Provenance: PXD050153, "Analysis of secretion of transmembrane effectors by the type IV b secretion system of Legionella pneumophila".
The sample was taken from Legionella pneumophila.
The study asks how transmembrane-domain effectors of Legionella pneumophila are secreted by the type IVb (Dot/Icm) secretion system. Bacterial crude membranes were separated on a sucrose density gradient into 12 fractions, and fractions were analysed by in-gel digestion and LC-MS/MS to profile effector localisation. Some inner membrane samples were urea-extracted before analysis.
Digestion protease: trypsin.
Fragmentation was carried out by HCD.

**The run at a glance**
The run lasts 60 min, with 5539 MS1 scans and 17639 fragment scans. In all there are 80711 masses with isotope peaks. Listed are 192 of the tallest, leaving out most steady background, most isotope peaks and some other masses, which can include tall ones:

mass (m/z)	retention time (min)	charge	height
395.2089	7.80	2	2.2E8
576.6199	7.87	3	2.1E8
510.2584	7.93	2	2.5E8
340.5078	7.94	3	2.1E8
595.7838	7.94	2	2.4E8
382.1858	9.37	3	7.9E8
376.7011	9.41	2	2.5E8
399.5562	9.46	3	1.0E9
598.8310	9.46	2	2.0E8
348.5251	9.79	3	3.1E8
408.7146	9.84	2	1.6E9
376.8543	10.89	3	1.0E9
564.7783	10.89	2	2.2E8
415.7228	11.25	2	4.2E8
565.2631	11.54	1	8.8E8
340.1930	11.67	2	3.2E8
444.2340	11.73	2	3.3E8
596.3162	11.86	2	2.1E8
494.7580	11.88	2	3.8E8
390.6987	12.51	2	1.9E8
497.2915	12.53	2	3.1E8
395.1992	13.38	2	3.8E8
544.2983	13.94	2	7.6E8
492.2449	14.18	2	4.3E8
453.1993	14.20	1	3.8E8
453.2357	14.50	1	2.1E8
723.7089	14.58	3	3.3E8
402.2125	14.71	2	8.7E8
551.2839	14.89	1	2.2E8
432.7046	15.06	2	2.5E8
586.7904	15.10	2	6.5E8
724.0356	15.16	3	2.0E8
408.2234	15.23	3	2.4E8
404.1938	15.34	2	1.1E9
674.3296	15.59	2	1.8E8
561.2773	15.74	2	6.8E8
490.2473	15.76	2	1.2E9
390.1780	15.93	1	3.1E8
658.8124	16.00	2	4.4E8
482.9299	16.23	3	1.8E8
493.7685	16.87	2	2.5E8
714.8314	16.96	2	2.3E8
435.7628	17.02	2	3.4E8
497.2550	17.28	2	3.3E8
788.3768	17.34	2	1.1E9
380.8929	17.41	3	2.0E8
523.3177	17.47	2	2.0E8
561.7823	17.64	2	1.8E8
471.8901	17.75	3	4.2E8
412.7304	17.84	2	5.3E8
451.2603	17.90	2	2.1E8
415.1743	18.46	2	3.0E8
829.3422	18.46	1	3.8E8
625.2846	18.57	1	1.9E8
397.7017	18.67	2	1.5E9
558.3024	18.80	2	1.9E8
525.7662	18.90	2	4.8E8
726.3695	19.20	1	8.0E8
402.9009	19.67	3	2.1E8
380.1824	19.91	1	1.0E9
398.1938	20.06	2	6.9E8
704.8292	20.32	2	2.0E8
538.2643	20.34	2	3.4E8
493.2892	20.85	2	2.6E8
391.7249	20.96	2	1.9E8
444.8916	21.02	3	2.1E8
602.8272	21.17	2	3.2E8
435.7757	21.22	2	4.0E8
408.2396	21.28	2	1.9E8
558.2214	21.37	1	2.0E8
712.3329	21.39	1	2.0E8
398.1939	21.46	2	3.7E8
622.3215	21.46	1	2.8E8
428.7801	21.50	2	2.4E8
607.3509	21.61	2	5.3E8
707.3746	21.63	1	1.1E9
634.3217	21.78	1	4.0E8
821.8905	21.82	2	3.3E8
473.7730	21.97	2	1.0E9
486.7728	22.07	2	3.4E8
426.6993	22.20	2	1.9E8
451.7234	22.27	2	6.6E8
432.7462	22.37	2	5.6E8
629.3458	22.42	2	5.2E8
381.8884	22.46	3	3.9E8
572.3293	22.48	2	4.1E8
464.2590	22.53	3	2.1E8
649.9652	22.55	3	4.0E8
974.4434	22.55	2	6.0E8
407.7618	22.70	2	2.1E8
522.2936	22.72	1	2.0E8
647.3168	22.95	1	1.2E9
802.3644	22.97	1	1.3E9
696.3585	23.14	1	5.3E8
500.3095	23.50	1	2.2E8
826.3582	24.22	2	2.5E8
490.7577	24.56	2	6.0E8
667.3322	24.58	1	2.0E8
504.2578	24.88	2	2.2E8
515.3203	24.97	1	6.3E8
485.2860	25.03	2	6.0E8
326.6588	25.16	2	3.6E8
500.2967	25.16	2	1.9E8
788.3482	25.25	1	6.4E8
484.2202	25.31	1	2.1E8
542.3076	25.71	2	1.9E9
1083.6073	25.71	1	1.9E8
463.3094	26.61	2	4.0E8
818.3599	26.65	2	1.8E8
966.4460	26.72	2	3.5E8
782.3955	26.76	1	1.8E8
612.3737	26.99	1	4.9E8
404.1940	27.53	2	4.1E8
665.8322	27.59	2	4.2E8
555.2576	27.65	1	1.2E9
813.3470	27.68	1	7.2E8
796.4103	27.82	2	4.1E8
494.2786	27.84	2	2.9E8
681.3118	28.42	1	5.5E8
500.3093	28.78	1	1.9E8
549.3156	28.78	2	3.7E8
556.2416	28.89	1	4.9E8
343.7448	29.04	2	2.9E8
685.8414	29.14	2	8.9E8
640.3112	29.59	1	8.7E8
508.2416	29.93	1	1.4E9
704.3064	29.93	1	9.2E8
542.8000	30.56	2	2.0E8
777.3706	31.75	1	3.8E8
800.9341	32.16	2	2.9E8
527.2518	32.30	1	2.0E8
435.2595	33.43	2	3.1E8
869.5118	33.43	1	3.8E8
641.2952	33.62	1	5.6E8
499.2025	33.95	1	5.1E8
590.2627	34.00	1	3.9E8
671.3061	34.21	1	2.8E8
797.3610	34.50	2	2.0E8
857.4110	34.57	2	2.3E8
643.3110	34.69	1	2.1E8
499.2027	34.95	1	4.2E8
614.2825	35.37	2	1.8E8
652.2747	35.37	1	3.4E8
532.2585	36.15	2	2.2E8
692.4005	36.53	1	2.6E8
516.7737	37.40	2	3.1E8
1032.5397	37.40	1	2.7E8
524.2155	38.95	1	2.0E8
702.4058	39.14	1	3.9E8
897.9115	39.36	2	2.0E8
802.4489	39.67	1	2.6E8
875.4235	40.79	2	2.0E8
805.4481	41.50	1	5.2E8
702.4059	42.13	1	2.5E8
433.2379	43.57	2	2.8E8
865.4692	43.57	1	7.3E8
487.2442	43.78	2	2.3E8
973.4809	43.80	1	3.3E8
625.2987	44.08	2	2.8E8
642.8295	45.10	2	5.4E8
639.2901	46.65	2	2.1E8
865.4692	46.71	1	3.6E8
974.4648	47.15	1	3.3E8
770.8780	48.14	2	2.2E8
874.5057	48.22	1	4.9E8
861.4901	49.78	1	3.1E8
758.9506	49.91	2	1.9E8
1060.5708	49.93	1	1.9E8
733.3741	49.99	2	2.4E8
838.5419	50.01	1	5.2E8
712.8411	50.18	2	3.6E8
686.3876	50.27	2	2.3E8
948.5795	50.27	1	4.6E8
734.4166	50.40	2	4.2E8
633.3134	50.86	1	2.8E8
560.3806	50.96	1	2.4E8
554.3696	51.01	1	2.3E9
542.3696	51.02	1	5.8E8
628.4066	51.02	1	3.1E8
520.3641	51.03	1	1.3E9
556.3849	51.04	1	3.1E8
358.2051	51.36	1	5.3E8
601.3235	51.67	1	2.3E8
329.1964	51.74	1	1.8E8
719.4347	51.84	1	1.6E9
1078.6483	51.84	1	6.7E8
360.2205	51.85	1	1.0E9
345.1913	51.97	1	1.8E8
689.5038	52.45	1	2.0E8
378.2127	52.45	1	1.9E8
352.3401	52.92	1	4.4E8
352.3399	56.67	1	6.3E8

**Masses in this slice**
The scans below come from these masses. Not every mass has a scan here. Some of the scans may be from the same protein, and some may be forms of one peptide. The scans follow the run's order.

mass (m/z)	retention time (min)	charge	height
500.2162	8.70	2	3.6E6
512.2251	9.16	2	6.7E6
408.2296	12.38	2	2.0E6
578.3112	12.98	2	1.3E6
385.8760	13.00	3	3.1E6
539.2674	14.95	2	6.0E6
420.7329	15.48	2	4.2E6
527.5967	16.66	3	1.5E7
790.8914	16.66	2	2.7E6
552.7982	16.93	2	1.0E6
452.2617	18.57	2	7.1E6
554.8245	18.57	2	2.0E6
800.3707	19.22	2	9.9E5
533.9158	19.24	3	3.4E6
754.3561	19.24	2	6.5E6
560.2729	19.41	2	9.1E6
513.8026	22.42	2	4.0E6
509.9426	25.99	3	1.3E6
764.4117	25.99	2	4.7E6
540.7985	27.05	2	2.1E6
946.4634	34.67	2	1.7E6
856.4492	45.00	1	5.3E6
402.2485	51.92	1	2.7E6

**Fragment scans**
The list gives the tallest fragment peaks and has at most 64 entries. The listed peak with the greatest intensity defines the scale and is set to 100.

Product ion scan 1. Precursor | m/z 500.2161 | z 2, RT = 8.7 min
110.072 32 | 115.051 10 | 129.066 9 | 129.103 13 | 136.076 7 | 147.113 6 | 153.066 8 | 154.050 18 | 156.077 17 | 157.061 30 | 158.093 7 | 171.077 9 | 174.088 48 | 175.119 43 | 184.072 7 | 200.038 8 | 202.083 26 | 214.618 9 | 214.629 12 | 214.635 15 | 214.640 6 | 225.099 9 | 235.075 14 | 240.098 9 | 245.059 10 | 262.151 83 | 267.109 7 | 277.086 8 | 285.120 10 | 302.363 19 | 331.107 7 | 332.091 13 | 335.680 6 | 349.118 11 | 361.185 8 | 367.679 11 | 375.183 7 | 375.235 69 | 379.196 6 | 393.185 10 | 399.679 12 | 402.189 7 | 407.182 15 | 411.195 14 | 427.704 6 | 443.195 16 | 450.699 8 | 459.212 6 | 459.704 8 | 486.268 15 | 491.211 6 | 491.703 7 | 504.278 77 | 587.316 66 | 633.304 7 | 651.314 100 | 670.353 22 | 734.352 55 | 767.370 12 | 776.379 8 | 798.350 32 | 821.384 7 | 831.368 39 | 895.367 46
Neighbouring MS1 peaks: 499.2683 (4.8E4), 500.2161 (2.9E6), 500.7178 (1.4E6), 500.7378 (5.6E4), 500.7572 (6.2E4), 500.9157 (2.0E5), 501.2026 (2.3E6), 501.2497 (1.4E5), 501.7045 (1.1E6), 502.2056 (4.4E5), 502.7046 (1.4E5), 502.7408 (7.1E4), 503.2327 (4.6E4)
Best candidate: NSM(+15.99)M(+15.99)ELSR [99%]
Source protein: Patatin-like phospholipase family protein (JBJ86_13590, A0AAN5PIS8)
Fragment matches:
m/z 158.093: y1-NH3+
m/z 174.088: a2+
m/z 175.119: y1+
m/z 184.072: b2-H2O+
m/z 202.083: b2+
m/z 235.075: SM(+15.99) internal
m/z 262.151: y2+
m/z 277.086: M(+15.99)E internal
m/z 285.120: b3-CH4SO+
m/z 331.107: b3-H2O+
m/z 332.091: b3-NH3+
m/z 349.118: b3+
m/z 367.679: y6-CH4SO++
m/z 375.235: y3+
m/z 399.679: y6++
m/z 411.195: y7-CH4SO++
m/z 443.195: y7++
m/z 486.268: y4-H2O+
m/z 491.211: p-H2O++
m/z 491.703: p-NH3++
m/z 504.278: y4+
m/z 587.316: y5-CH4SO+
m/z 633.304: y5-H2O+
m/z 651.314: y5+
m/z 734.352: y6-CH4SO+
m/z 798.350: y6+
m/z 821.384: y7-CH4SO+

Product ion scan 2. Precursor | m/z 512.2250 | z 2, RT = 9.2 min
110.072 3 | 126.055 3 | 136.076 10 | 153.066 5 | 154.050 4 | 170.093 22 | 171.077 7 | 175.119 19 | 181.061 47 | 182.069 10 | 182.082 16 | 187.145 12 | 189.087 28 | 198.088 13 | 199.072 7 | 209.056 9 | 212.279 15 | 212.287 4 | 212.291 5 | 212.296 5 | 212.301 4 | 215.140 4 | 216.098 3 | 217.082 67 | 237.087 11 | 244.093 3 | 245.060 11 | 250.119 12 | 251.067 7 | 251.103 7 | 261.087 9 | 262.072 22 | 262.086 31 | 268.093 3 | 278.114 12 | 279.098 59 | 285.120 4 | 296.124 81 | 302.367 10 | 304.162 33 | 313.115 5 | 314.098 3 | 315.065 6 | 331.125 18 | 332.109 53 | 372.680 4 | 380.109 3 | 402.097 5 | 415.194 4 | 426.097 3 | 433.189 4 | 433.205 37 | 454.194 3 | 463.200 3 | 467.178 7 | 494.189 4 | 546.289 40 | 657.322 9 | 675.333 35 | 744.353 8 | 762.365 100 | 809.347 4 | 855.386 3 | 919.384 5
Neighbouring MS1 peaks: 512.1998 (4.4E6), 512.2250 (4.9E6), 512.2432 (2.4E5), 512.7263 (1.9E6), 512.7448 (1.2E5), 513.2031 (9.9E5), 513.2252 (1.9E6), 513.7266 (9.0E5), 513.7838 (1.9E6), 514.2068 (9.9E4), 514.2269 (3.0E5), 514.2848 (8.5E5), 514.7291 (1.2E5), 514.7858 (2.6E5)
Best candidate: NM(+15.99)SEIEER [99%]
Source protein: Patatin-like phospholipase family protein (JBJ86_13590, A0AAN5PIS8)
Fragment matches:
m/z 175.119: y1+
m/z 198.088: b2-CH4SO+
m/z 245.060: b2-NH3+
m/z 262.086: b2+
m/z 285.120: b3-CH4SO+
m/z 304.162: y2+
m/z 372.680: y6-H2O++
m/z 415.194: y3-H2O+
m/z 433.205: y3+
m/z 546.289: y4+
m/z 657.322: y5-H2O+
m/z 675.333: y5+
m/z 744.353: y6-H2O+
m/z 762.365: y6+

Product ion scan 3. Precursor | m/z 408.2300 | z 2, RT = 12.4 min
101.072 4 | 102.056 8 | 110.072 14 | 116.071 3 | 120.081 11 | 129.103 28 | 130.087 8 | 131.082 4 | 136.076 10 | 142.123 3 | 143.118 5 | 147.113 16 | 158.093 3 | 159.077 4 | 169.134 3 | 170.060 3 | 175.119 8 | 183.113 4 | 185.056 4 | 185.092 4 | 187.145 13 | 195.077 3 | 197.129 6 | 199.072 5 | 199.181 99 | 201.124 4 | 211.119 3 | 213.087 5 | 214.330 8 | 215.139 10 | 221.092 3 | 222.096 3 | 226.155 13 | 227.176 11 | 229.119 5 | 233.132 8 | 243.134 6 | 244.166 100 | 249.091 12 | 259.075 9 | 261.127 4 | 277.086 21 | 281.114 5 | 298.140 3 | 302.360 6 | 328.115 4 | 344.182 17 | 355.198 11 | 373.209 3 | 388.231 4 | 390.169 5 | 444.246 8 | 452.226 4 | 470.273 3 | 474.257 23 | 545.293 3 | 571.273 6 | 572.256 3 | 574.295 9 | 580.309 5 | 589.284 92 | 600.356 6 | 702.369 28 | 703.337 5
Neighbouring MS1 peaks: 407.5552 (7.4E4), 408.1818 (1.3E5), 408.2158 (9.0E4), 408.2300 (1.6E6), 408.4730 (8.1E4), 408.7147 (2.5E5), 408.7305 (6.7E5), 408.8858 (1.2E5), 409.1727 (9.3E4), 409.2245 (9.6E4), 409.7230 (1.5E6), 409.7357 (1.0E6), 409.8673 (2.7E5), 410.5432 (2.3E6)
Best candidate: LIDTEPK [99%]
Source protein: Ribonucleoside-diphosphate reductase (JBJ86_08090, A0A129JNG0)
Fragment matches:
m/z 102.056: immonium E
m/z 129.103: y1-H2O+
m/z 130.087: y1-NH3+
m/z 147.113: y1+
m/z 199.181: a2+
m/z 226.155: y2-H2O+
m/z 227.176: b2+
m/z 229.119: y4-NH3++
m/z 244.166: y2+
m/z 355.198: y3-H2O+
m/z 373.209: y3+
m/z 474.257: y4+
m/z 571.273: y5-H2O+
m/z 572.256: y5-NH3+
m/z 589.284: y5+
m/z 702.369: y6+

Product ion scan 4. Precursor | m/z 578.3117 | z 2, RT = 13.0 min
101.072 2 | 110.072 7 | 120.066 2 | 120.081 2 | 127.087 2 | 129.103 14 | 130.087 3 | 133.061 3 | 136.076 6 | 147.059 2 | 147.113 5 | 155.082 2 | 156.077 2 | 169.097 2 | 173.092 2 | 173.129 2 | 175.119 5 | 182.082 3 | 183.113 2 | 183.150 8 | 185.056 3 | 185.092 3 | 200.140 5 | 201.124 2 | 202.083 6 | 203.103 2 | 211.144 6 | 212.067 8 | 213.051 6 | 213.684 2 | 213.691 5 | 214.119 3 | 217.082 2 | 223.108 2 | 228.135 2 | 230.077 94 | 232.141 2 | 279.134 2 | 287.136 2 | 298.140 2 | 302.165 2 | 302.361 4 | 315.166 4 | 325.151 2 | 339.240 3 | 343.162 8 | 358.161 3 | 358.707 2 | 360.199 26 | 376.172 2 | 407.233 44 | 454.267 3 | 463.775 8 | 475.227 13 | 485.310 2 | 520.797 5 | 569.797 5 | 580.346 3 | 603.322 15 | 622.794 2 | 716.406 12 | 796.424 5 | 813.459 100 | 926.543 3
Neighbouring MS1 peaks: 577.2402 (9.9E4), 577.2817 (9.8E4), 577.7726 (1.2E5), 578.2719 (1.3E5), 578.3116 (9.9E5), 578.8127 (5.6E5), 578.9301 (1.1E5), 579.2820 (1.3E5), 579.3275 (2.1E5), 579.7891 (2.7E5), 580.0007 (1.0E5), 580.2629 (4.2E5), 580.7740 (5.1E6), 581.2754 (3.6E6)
Best candidate: DNLPLKDQGR [99%]
Source protein: Patatin-like phospholipase family protein (JBJ86_13590, A0AAN5PIS8)
Fragment matches:
m/z 101.072: immonium Q
m/z 175.119: y1+
m/z 183.150: LP-CO internal
m/z 200.140: NL-CO internal
m/z 202.083: a2+
m/z 211.144: LP internal
m/z 212.067: b2-H2O+
m/z 213.051: b2-NH3+
m/z 228.135: NL internal
m/z 230.077: b2+
m/z 232.141: y2+
m/z 302.165: y5++
m/z 315.166: a3+
m/z 325.151: b3-H2O+
m/z 339.240: PLK internal
m/z 343.162: b3+
m/z 358.707: y6++
m/z 360.199: y3+
m/z 407.233: y7++
m/z 454.267: PLKD internal
m/z 463.775: y8++
m/z 475.227: y4+
m/z 520.797: y9++
m/z 569.797: p-NH3++
m/z 603.322: y5+
m/z 716.406: y6+
m/z 796.424: b7+
m/z 813.459: y7+
m/z 926.543: y8+

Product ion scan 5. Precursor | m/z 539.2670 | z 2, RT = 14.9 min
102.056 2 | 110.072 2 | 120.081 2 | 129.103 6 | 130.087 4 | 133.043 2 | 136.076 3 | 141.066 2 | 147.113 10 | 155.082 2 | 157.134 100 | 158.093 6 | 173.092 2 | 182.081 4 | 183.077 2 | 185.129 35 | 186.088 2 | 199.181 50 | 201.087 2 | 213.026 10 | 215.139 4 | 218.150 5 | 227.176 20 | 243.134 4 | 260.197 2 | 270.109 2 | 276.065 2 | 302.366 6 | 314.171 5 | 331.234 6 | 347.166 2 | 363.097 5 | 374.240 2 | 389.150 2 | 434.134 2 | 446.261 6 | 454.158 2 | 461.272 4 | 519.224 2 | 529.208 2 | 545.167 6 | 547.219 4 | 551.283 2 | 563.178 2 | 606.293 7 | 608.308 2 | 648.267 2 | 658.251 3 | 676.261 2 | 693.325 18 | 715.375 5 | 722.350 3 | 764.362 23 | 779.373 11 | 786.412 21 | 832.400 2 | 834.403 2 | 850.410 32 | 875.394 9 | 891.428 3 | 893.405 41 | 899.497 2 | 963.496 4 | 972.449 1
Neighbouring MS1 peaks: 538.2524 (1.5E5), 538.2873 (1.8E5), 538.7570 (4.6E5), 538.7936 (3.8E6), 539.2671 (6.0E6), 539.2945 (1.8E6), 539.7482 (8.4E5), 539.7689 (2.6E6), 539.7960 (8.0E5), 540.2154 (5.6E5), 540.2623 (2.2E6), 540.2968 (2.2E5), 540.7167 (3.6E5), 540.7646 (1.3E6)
Best candidate: AIEASC(+57.02)DLAK [99%]
Source protein: Ribonucleoside-diphosphate reductase (JBJ86_08090, A0A129JNG0)
Fragment matches:
m/z 102.056: immonium E
m/z 129.103: y1-H2O+
m/z 130.087: y1-NH3+
m/z 133.043: immonium C(cam)
m/z 147.113: y1+
m/z 157.134: a2+
m/z 173.092: EA-CO internal
m/z 183.077: EA-H2O internal
m/z 185.129: b2+
m/z 201.087: EA internal
m/z 215.139: IE-CO internal
m/z 218.150: y2+
m/z 243.134: IE internal
m/z 276.065: C(+57.02)D internal
m/z 314.171: b3+
m/z 331.234: y3+
m/z 347.166: y6++
m/z 363.097: SC(+57.02)D internal
m/z 389.150: C(+57.02)DL internal
m/z 434.134: ASC(+57.02)D internal
m/z 446.261: y4+
m/z 606.293: y5+
m/z 693.325: y6+
m/z 764.362: y7+
m/z 875.394: y8-H2O+
m/z 893.405: y8+

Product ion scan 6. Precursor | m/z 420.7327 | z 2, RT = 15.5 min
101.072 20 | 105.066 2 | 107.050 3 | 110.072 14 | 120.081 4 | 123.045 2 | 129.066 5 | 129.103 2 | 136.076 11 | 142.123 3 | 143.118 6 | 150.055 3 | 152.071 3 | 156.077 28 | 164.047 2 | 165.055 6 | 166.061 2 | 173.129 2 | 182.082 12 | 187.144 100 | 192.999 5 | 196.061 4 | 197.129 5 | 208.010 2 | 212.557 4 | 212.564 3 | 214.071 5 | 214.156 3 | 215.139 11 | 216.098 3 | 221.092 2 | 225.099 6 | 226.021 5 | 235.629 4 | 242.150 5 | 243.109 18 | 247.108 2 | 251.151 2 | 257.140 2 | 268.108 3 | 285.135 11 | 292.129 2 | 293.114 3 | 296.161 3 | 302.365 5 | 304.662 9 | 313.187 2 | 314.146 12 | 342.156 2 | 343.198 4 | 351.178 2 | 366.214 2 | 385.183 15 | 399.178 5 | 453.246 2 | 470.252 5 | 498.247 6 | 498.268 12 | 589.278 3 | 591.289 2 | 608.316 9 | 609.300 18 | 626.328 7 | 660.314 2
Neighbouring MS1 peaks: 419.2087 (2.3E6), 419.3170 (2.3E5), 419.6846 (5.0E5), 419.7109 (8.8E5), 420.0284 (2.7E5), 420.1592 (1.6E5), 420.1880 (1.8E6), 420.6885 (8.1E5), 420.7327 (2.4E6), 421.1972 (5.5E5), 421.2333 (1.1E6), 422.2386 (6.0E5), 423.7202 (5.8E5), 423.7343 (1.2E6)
Best candidate: unassigned

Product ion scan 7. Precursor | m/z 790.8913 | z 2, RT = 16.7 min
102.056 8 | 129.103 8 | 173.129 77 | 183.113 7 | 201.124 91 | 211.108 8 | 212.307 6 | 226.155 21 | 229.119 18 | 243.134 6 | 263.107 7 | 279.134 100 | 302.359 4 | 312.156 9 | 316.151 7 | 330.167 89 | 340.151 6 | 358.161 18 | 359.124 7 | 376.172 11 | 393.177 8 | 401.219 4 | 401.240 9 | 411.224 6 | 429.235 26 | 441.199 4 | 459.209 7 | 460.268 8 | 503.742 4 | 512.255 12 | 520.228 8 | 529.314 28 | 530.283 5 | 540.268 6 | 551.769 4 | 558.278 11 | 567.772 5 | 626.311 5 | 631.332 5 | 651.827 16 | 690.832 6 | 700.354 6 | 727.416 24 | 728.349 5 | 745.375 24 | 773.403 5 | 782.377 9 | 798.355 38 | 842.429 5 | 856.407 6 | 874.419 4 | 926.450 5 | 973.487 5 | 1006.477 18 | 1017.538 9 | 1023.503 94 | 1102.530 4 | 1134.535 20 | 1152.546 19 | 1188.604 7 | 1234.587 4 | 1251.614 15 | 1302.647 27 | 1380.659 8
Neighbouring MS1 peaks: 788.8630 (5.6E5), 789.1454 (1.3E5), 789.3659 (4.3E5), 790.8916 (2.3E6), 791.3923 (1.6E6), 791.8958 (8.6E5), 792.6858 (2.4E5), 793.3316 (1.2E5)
Best candidate: SLEVEPKPHGNNPY [99%]
Source protein: Patatin-like phospholipase family protein (JBJ86_13590, A0AAN5PIS8)
Fragment matches:
m/z 102.056: immonium E
m/z 173.129: a2+
m/z 183.113: b2-H2O+
m/z 201.124: b2+
m/z 211.108: EV-H2O internal
m/z 226.155: PK internal
m/z 229.119: EV internal
m/z 243.134: LE internal
m/z 279.134: y2+
m/z 312.156: b3-H2O+
m/z 330.167: b3+
m/z 340.151: EVE-H2O internal
m/z 358.161: EVE internal
m/z 393.177: y3+
m/z 401.240: a4+
m/z 411.224: b4-H2O+
m/z 429.235: b4+
m/z 460.268: PKPH internal
m/z 503.742: y9-NH3++
m/z 512.255: y9++
m/z 520.228: PHGNN internal
m/z 530.283: a5+
m/z 540.268: b5-H2O+
m/z 558.278: b5+
m/z 567.772: y10-H2O++
m/z 626.311: y11++
m/z 631.332: PKPHGN internal
m/z 651.827: b12++
m/z 690.832: y12++
m/z 700.354: b13++
m/z 782.377: p-NH3++
m/z 798.355: y7+
m/z 926.450: y8+
m/z 1006.477: y9-NH3+
m/z 1017.538: b9+
m/z 1023.503: y9+
m/z 1134.535: y10-H2O+
m/z 1152.546: y10+
m/z 1188.604: b11+
m/z 1234.587: y11-NH3+
m/z 1251.614: y11+
m/z 1302.647: b12+
m/z 1380.659: y12+

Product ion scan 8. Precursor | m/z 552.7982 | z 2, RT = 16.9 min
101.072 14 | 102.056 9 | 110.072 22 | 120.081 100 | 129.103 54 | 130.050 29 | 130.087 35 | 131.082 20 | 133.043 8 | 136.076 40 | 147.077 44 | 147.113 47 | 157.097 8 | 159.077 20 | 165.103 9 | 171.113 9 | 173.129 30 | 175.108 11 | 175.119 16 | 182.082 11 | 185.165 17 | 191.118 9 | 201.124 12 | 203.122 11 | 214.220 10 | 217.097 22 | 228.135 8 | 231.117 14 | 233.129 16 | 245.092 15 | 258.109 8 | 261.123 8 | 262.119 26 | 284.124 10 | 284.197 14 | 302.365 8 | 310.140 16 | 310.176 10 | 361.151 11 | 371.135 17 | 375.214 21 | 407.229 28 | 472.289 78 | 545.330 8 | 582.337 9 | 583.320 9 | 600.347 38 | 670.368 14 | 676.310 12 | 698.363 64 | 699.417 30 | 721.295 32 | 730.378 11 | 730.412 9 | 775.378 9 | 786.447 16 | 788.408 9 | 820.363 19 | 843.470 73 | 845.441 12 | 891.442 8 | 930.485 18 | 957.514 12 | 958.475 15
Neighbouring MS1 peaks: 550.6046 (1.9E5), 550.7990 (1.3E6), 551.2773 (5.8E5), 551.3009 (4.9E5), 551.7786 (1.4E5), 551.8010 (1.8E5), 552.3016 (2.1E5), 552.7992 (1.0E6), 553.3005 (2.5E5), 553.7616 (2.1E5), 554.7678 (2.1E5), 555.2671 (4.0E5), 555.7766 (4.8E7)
Best candidate: FNGSVQPISR [90%]
Source protein: Ribonucleoside-diphosphate reductase (JBJ86_08090, A0A129JNG0)
Fragment matches:
m/z 101.072: immonium Q
m/z 120.081: immonium F
m/z 175.119: y1+
m/z 245.092: b2-NH3+
m/z 262.119: b2+
m/z 472.289: y4+
m/z 582.337: y5-H2O+
m/z 583.320: y5-NH3+
m/z 600.347: y5+
m/z 699.417: y6+
m/z 786.447: y7+
m/z 843.470: y8+
m/z 957.514: y9+

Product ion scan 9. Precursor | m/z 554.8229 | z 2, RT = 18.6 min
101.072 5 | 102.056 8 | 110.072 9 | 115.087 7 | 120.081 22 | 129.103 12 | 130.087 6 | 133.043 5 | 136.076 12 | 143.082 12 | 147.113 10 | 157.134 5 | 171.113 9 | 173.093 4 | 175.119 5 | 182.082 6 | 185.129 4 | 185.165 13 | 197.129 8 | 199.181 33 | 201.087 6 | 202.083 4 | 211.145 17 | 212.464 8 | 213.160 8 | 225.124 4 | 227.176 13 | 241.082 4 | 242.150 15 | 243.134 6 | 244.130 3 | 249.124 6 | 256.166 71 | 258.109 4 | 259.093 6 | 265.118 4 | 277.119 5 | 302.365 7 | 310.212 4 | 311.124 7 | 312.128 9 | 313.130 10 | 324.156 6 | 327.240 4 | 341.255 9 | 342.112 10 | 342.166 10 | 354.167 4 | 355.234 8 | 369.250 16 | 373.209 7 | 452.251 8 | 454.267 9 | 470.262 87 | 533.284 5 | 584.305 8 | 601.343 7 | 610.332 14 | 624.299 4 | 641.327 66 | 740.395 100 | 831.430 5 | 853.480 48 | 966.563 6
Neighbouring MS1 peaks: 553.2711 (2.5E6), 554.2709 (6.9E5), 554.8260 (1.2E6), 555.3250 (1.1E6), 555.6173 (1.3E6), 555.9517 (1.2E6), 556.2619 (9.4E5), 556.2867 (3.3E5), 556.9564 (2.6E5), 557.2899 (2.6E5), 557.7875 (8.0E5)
Best candidate: AAIIVGNPPEK [99%]
Source protein: Patatin-like phospholipase family protein (JBJ86_13590, A0AAN5PIS8)
Fragment matches:
m/z 102.056: immonium E
m/z 115.087: a2+
m/z 129.103: y1-H2O+
m/z 130.087: y1-NH3+
m/z 143.082: b2+
m/z 147.113: y1+
m/z 157.134: AI-CO internal
m/z 185.129: AI internal
m/z 185.165: IV-CO internal
m/z 199.181: II-CO internal
m/z 213.160: IV internal
m/z 227.176: II internal
m/z 256.166: b3+
m/z 324.156: PPE internal
m/z 341.255: a4+
m/z 369.250: b4+
m/z 373.209: y3+
m/z 452.251: y4-H2O+
m/z 470.262: y4+
m/z 584.305: y5+
m/z 624.299: y6-NH3+
m/z 641.327: y6+
m/z 740.395: y7+
m/z 853.480: y8+
m/z 966.563: y9+

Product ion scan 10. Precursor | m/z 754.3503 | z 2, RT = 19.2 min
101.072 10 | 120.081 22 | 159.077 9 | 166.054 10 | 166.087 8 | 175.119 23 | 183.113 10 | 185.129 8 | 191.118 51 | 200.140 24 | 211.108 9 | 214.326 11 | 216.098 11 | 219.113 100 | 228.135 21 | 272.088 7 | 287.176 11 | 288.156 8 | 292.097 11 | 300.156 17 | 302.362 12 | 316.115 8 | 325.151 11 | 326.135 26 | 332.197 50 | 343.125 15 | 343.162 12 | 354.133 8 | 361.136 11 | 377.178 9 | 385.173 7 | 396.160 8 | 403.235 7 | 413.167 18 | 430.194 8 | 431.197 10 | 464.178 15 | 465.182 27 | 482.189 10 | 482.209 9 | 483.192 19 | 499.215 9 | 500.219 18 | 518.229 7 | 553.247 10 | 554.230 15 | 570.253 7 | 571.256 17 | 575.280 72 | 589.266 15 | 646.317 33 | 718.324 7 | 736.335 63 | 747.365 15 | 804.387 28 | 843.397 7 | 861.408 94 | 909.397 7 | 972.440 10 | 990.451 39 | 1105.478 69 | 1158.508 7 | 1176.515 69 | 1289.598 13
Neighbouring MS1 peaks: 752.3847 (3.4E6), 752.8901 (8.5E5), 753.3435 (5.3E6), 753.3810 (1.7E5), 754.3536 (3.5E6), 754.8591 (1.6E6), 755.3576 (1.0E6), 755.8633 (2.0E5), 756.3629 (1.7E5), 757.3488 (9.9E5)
Best candidate: AFIADEGGTAPTSDR [90%]
Source protein: Ribonucleoside-diphosphate reductase (JBJ86_08090, A0A129JNG0)
Fragment matches:
m/z 120.081: immonium F
m/z 159.077: GT internal
m/z 175.119: y1+
m/z 185.129: IA internal
m/z 191.118: a2+
m/z 216.098: GGT internal
m/z 219.113: b2+
m/z 300.156: IAD internal
m/z 316.115: ADE internal
m/z 332.197: b3+
m/z 377.178: y3+
m/z 403.235: b4+
m/z 553.247: y11++
m/z 575.280: y5+
m/z 646.317: y6+
m/z 747.365: y7+
m/z 804.387: y8+
m/z 843.397: y9-H2O+
m/z 861.408: y9+
m/z 972.440: y10-H2O+
m/z 990.451: y10+
m/z 1105.478: y11+
m/z 1158.508: y12-H2O+
m/z 1176.515: y12+
m/z 1289.598: y13+

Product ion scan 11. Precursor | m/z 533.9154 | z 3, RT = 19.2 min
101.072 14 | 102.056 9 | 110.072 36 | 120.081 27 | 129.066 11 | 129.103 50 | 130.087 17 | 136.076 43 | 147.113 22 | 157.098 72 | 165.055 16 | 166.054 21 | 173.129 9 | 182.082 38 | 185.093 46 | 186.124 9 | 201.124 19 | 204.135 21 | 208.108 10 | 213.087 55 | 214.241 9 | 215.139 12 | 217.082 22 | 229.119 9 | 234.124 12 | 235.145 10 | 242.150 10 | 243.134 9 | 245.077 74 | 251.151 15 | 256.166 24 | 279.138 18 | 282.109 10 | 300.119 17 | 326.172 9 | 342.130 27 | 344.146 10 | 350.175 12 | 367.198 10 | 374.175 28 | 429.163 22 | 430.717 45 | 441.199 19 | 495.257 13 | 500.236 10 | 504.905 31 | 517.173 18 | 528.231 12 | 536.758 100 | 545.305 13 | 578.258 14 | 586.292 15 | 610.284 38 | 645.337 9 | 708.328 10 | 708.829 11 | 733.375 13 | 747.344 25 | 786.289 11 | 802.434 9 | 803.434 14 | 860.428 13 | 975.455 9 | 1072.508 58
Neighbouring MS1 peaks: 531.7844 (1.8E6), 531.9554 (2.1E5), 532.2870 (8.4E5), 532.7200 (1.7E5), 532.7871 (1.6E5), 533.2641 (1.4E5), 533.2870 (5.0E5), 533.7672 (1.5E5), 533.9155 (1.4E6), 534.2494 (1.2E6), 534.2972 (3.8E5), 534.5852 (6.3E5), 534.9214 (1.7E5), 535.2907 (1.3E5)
Best candidate: SPDEVPDLHDQYGK [99%]
Source protein: Ribonucleoside-diphosphate reductase (JBJ86_08090, A0A129JNG0)
Fragment matches:
m/z 101.072: immonium Q
m/z 102.056: immonium E
m/z 110.072: immonium H
m/z 129.103: y1-H2O+
m/z 130.087: y1-NH3+
m/z 136.076: immonium Y
m/z 147.113: y1+
m/z 157.098: a2+
m/z 185.093: b2+
m/z 186.124: y2-H2O+
m/z 201.124: EV-CO internal
m/z 204.135: y2+
m/z 213.087: PD internal
m/z 217.082: DE-CO internal
m/z 229.119: EV internal
m/z 245.077: DE internal
m/z 251.151: LH internal
m/z 282.109: b3-H2O+
m/z 300.119: b3+
m/z 326.172: EVP internal
m/z 342.130: PDE internal
m/z 344.146: DEV internal
m/z 350.175: y3-NH3+
m/z 367.198: y3+
m/z 374.175: y6++
m/z 429.163: b4+
m/z 430.717: y7++
m/z 441.199: PDEV internal
m/z 495.257: y4+
m/z 500.236: a5+
m/z 504.905: y13+++
m/z 528.231: b5+
m/z 536.758: y9++
m/z 578.258: PDLHD internal
m/z 586.292: y10++
m/z 610.284: y5+
m/z 708.328: y12++
m/z 708.829: y12++ isotope
m/z 747.344: y6+
m/z 860.428: y7+
m/z 975.455: y8+
m/z 1072.508: y9+

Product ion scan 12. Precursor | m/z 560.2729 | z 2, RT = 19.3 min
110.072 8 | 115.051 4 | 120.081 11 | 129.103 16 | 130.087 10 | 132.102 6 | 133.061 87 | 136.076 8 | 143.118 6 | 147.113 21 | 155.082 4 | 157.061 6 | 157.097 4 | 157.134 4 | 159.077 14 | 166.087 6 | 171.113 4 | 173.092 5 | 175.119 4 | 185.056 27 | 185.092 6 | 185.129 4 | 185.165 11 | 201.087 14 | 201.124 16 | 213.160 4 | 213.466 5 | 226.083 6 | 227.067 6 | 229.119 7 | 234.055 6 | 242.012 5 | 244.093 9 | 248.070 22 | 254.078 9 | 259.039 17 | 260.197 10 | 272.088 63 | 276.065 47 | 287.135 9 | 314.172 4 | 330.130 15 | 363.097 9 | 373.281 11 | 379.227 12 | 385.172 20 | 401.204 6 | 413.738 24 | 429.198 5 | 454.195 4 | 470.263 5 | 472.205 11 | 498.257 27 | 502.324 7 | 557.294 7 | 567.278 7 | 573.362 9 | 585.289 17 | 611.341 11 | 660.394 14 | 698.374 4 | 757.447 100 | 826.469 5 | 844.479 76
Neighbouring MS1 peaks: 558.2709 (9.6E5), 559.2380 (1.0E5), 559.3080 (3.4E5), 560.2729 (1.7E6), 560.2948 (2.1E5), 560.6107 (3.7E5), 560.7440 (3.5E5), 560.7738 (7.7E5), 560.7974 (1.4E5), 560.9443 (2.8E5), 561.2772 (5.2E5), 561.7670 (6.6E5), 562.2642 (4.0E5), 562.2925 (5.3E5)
Best candidate: DC(+57.02)SPSAEIIK [99%]
Source protein: Spermidine synthase (JBJ86_09185, A0AAN5PH18)
Fragment matches:
m/z 129.103: y1-H2O+
m/z 130.087: y1-NH3+
m/z 147.113: y1+
m/z 157.097: SP-CO internal
m/z 159.077: SA internal
m/z 173.092: AE-CO internal
m/z 185.092: SP internal
m/z 201.087: AE internal
m/z 248.070: a2+
m/z 260.197: y2+
m/z 276.065: b2+
m/z 314.172: AEI internal
m/z 363.097: b3+
m/z 373.281: y3+
m/z 379.227: y7++
m/z 385.172: PSAE internal
m/z 401.204: SAEI internal
m/z 413.738: y8-H2O++
m/z 498.257: PSAEI internal
m/z 502.324: y4+
m/z 573.362: y5+
m/z 611.341: PSAEII internal
m/z 660.394: y6+
m/z 757.447: y7+
m/z 826.469: y8-H2O+
m/z 844.479: y8+

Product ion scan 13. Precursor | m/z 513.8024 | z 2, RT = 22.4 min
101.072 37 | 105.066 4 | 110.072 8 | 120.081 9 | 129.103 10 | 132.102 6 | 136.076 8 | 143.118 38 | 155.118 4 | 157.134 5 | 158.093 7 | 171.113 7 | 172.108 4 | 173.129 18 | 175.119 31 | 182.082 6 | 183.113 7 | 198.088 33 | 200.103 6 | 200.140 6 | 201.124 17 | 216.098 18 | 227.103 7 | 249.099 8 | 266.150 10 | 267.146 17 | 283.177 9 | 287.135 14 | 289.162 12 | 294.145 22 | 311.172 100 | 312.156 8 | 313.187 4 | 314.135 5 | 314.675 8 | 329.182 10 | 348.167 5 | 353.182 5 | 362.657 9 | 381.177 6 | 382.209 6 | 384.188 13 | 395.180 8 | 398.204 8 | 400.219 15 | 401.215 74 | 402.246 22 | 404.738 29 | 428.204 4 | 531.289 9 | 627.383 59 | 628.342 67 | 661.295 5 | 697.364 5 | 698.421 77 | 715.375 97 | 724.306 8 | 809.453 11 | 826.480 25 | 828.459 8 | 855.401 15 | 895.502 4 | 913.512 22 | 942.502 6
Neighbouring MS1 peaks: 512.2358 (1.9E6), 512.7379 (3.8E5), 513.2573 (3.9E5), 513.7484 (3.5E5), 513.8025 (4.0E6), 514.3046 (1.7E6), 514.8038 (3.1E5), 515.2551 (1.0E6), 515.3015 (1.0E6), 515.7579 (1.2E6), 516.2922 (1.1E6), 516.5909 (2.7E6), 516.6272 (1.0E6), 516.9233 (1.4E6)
Best candidate: LSQALLPER [99%]
Source protein: Ribonucleoside-diphosphate reductase (JBJ86_08090, A0A129JNG0)
Fragment matches:
m/z 101.072: immonium Q
m/z 158.093: y1-NH3+
m/z 172.108: QA-CO internal
m/z 173.129: a2+
m/z 175.119: y1+
m/z 183.113: b2-H2O+
m/z 198.088: SQ-H2O internal
m/z 200.103: QA internal
m/z 201.124: b2+
m/z 216.098: SQ internal
m/z 227.103: PE internal
m/z 287.135: y2-NH3+
m/z 311.172: b3-H2O+
m/z 312.156: b3-NH3+
m/z 313.187: QAL internal
m/z 329.182: b3+
m/z 382.209: b4-H2O+
m/z 384.188: y3-NH3+
m/z 400.219: b4+
m/z 401.215: y3+
m/z 404.738: y7-H2O++
m/z 627.383: y5+
m/z 698.421: y6+
m/z 809.453: y7-NH3+
m/z 826.480: y7+
m/z 895.502: y8-H2O+
m/z 913.512: y8+

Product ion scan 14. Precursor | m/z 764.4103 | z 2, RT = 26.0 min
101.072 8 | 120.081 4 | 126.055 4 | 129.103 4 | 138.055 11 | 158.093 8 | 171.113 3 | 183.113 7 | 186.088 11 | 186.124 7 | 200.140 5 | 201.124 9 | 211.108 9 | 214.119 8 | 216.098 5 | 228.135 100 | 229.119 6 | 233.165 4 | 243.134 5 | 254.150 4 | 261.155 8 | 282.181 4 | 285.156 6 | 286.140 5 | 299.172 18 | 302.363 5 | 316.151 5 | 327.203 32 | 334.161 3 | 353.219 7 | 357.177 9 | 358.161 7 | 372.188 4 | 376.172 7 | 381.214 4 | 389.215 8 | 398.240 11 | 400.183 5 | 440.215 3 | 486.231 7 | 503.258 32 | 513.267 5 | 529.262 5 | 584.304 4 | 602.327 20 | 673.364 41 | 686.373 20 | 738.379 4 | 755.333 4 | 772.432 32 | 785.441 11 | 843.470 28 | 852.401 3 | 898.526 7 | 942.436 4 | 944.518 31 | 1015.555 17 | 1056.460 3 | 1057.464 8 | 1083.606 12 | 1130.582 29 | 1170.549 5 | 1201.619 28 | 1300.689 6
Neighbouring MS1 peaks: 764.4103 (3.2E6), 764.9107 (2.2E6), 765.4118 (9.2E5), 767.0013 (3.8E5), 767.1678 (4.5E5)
Best candidate: LNVADATAVAVNQGGK [99%]
Source protein: Ribonucleoside-diphosphate reductase (JBJ86_08090, A0A129JNG0)
Fragment matches:
m/z 101.072: immonium Q
m/z 129.103: y1-H2O+
m/z 158.093: QG-CO internal
m/z 171.113: VA internal
m/z 186.088: QG internal
m/z 186.124: y2-H2O+
m/z 200.140: a2+
m/z 211.108: b2-NH3+
m/z 214.119: NV internal
m/z 228.135: b2+
m/z 261.155: y3+
m/z 285.156: NVA internal
m/z 286.140: VAD internal
m/z 327.203: b3+
m/z 357.177: VADA internal
m/z 372.188: y4-NH3+
m/z 381.214: b4-NH3+
m/z 389.215: y4+
m/z 398.240: b4+
m/z 400.183: NVAD internal
m/z 486.231: y5-NH3+
m/z 503.258: y5+
m/z 513.267: b5+
m/z 584.304: b6+
m/z 602.327: y6+
m/z 673.364: y7+
m/z 738.379: b8-H2O+
m/z 772.432: y8+
m/z 843.470: y9+
m/z 944.518: y10+
m/z 1015.555: y11+
m/z 1130.582: y12+
m/z 1201.619: y13+
m/z 1300.689: y14+

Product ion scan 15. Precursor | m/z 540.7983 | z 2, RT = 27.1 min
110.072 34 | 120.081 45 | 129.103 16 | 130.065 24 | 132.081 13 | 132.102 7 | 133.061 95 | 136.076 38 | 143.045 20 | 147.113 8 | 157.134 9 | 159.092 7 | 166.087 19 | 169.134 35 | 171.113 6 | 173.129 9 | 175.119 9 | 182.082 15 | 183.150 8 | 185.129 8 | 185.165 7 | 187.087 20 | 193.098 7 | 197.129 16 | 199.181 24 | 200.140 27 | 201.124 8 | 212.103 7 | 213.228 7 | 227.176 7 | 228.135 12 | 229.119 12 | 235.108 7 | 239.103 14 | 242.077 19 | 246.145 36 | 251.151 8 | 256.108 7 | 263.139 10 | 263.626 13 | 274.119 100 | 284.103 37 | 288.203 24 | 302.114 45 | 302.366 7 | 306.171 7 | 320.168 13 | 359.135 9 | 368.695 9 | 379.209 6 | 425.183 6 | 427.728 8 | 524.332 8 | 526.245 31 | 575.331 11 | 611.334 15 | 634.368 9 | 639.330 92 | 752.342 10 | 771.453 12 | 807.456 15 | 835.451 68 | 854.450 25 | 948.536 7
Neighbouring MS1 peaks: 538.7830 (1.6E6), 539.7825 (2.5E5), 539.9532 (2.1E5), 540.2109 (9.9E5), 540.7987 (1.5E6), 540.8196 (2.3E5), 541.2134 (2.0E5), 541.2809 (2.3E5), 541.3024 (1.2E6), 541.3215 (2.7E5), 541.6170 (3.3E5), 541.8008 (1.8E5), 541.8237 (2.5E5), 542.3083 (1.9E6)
Best candidate: HLQM(+15.99)LPVIN [99%]
Source protein: Spermidine synthase (JBJ86_09185, A0AAN5PH18)
Fragment matches:
m/z 110.072: immonium H
m/z 133.061: y1+
m/z 228.135: y2-H2O+
m/z 229.119: y2-NH3+
m/z 246.145: y2+
m/z 251.151: b2+
m/z 263.626: b4++
m/z 320.168: b5++
m/z 368.695: b6++
m/z 379.209: b3+
m/z 526.245: b4+
m/z 575.331: b5-CH4SO+
m/z 611.334: a5+
m/z 639.330: b5+
m/z 771.453: b7-CH4SO+
m/z 807.456: a7+
m/z 835.451: b7+
m/z 948.536: b8+

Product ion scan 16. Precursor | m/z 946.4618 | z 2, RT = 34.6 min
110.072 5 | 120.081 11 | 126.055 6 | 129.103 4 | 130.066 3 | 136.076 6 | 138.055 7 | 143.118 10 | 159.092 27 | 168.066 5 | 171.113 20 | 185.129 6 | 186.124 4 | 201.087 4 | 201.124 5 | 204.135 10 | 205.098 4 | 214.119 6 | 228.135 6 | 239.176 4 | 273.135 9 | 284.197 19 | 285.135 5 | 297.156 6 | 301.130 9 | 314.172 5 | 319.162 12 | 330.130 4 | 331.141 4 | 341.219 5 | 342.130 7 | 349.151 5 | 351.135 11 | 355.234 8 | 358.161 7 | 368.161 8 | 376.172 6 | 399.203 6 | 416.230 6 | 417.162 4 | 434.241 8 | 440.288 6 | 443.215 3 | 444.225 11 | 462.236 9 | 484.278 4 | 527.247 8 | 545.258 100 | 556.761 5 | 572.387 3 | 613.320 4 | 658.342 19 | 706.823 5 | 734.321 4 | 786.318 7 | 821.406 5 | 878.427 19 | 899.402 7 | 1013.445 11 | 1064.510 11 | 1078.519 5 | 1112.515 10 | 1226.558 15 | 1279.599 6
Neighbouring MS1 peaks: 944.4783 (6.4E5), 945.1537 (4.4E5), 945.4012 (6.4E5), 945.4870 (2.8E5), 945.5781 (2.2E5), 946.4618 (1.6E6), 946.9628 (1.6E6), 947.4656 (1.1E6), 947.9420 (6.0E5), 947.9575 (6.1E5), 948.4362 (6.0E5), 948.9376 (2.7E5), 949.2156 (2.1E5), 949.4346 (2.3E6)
Best candidate: AVLAEESQWGYLPEDGK [99%]
Source protein: Patatin-like phospholipase family protein (JBJ86_13590, A0AAN5PIS8)
Fragment matches:
m/z 129.103: y1-H2O+
m/z 136.076: immonium Y
m/z 143.118: a2+
m/z 159.092: immonium W
m/z 171.113: b2+
m/z 185.129: LA internal
m/z 186.124: y2-H2O+
m/z 201.087: AE internal
m/z 204.135: y2+
m/z 284.197: b3+
m/z 314.172: LAE internal
m/z 319.162: y3+
m/z 330.130: AEE internal
m/z 342.130: PED internal
m/z 355.234: b4+
m/z 417.162: AEES internal
m/z 443.215: LAEE internal
m/z 484.278: b5+
m/z 527.247: y5-H2O+
m/z 545.258: y5+
m/z 613.320: b6+
m/z 658.342: y6+
m/z 821.406: y7+
m/z 878.427: y8+
m/z 1064.510: y9+
m/z 1279.599: y11+

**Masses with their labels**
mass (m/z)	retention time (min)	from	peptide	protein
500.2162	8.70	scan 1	NSM(+15.99)M(+15.99)ELSR	Patatin-like phospholipase family protein (A0AAN5PIS8)
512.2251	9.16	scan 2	NM(+15.99)SEIEER	Patatin-like phospholipase family protein (A0AAN5PIS8)
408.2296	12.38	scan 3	LIDTEPK	Ribonucleoside-diphosphate reductase (A0A129JNG0)
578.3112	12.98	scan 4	DNLPLKDQGR	Patatin-like phospholipase family protein (A0AAN5PIS8)
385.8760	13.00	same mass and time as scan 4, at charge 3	DNLPLKDQGR	Patatin-like phospholipase family protein (A0AAN5PIS8)
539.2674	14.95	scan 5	AIEASC(+57.02)DLAK	Ribonucleoside-diphosphate reductase (A0A129JNG0)
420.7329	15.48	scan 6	not assigned	-
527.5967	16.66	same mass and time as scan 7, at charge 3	SLEVEPKPHGNNPY	Patatin-like phospholipase family protein (A0AAN5PIS8)
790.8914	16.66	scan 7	SLEVEPKPHGNNPY	Patatin-like phospholipase family protein (A0AAN5PIS8)
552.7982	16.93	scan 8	FNGSVQPISR	Ribonucleoside-diphosphate reductase (A0A129JNG0)
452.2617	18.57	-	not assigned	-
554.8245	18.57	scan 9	AAIIVGNPPEK	Patatin-like phospholipase family protein (A0AAN5PIS8)
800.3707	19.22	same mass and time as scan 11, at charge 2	SPDEVPDLHDQYGK	Ribonucleoside-diphosphate reductase (A0A129JNG0)
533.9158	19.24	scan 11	SPDEVPDLHDQYGK	Ribonucleoside-diphosphate reductase (A0A129JNG0)
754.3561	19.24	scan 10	AFIADEGGTAPTSDR	Ribonucleoside-diphosphate reductase (A0A129JNG0)
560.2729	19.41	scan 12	DC(+57.02)SPSAEIIK	Spermidine synthase (A0AAN5PH18)
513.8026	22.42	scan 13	LSQALLPER	Ribonucleoside-diphosphate reductase (A0A129JNG0)
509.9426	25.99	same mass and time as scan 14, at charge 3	LNVADATAVAVNQGGK	Ribonucleoside-diphosphate reductase (A0A129JNG0)
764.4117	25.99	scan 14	LNVADATAVAVNQGGK	Ribonucleoside-diphosphate reductase (A0A129JNG0)
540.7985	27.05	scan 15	HLQM(+15.99)LPVIN	Spermidine synthase (A0AAN5PH18)
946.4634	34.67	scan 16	AVLAEESQWGYLPEDGK	Patatin-like phospholipase family protein (A0AAN5PIS8)
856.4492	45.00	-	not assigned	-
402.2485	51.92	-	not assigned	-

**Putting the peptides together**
- Scans 1, 2, 4, 7, 9 and 16: 6 peptides of Patatin-like phospholipase family protein (JBJ86_13590, A0AAN5PIS8). These scans cover residues 2-15, 20-29, 74-84, 265-272, 297-304 and 365-381 of its 403 residues.
- Scans 3, 5, 8, 10, 11, 13 and 14: 7 peptides of Ribonucleoside-diphosphate reductase (JBJ86_08090, A0A129JNG0). These scans cover residues 51-65, 277-285, 424-439, 499-512, 690-699, 824-833 and 923-929 of its 942 residues.
- Scans 12 and 15: 2 peptides of Spermidine synthase (JBJ86_09185, A0AAN5PH18). These scans cover residues 568-577 and 636-644 of its 715 residues.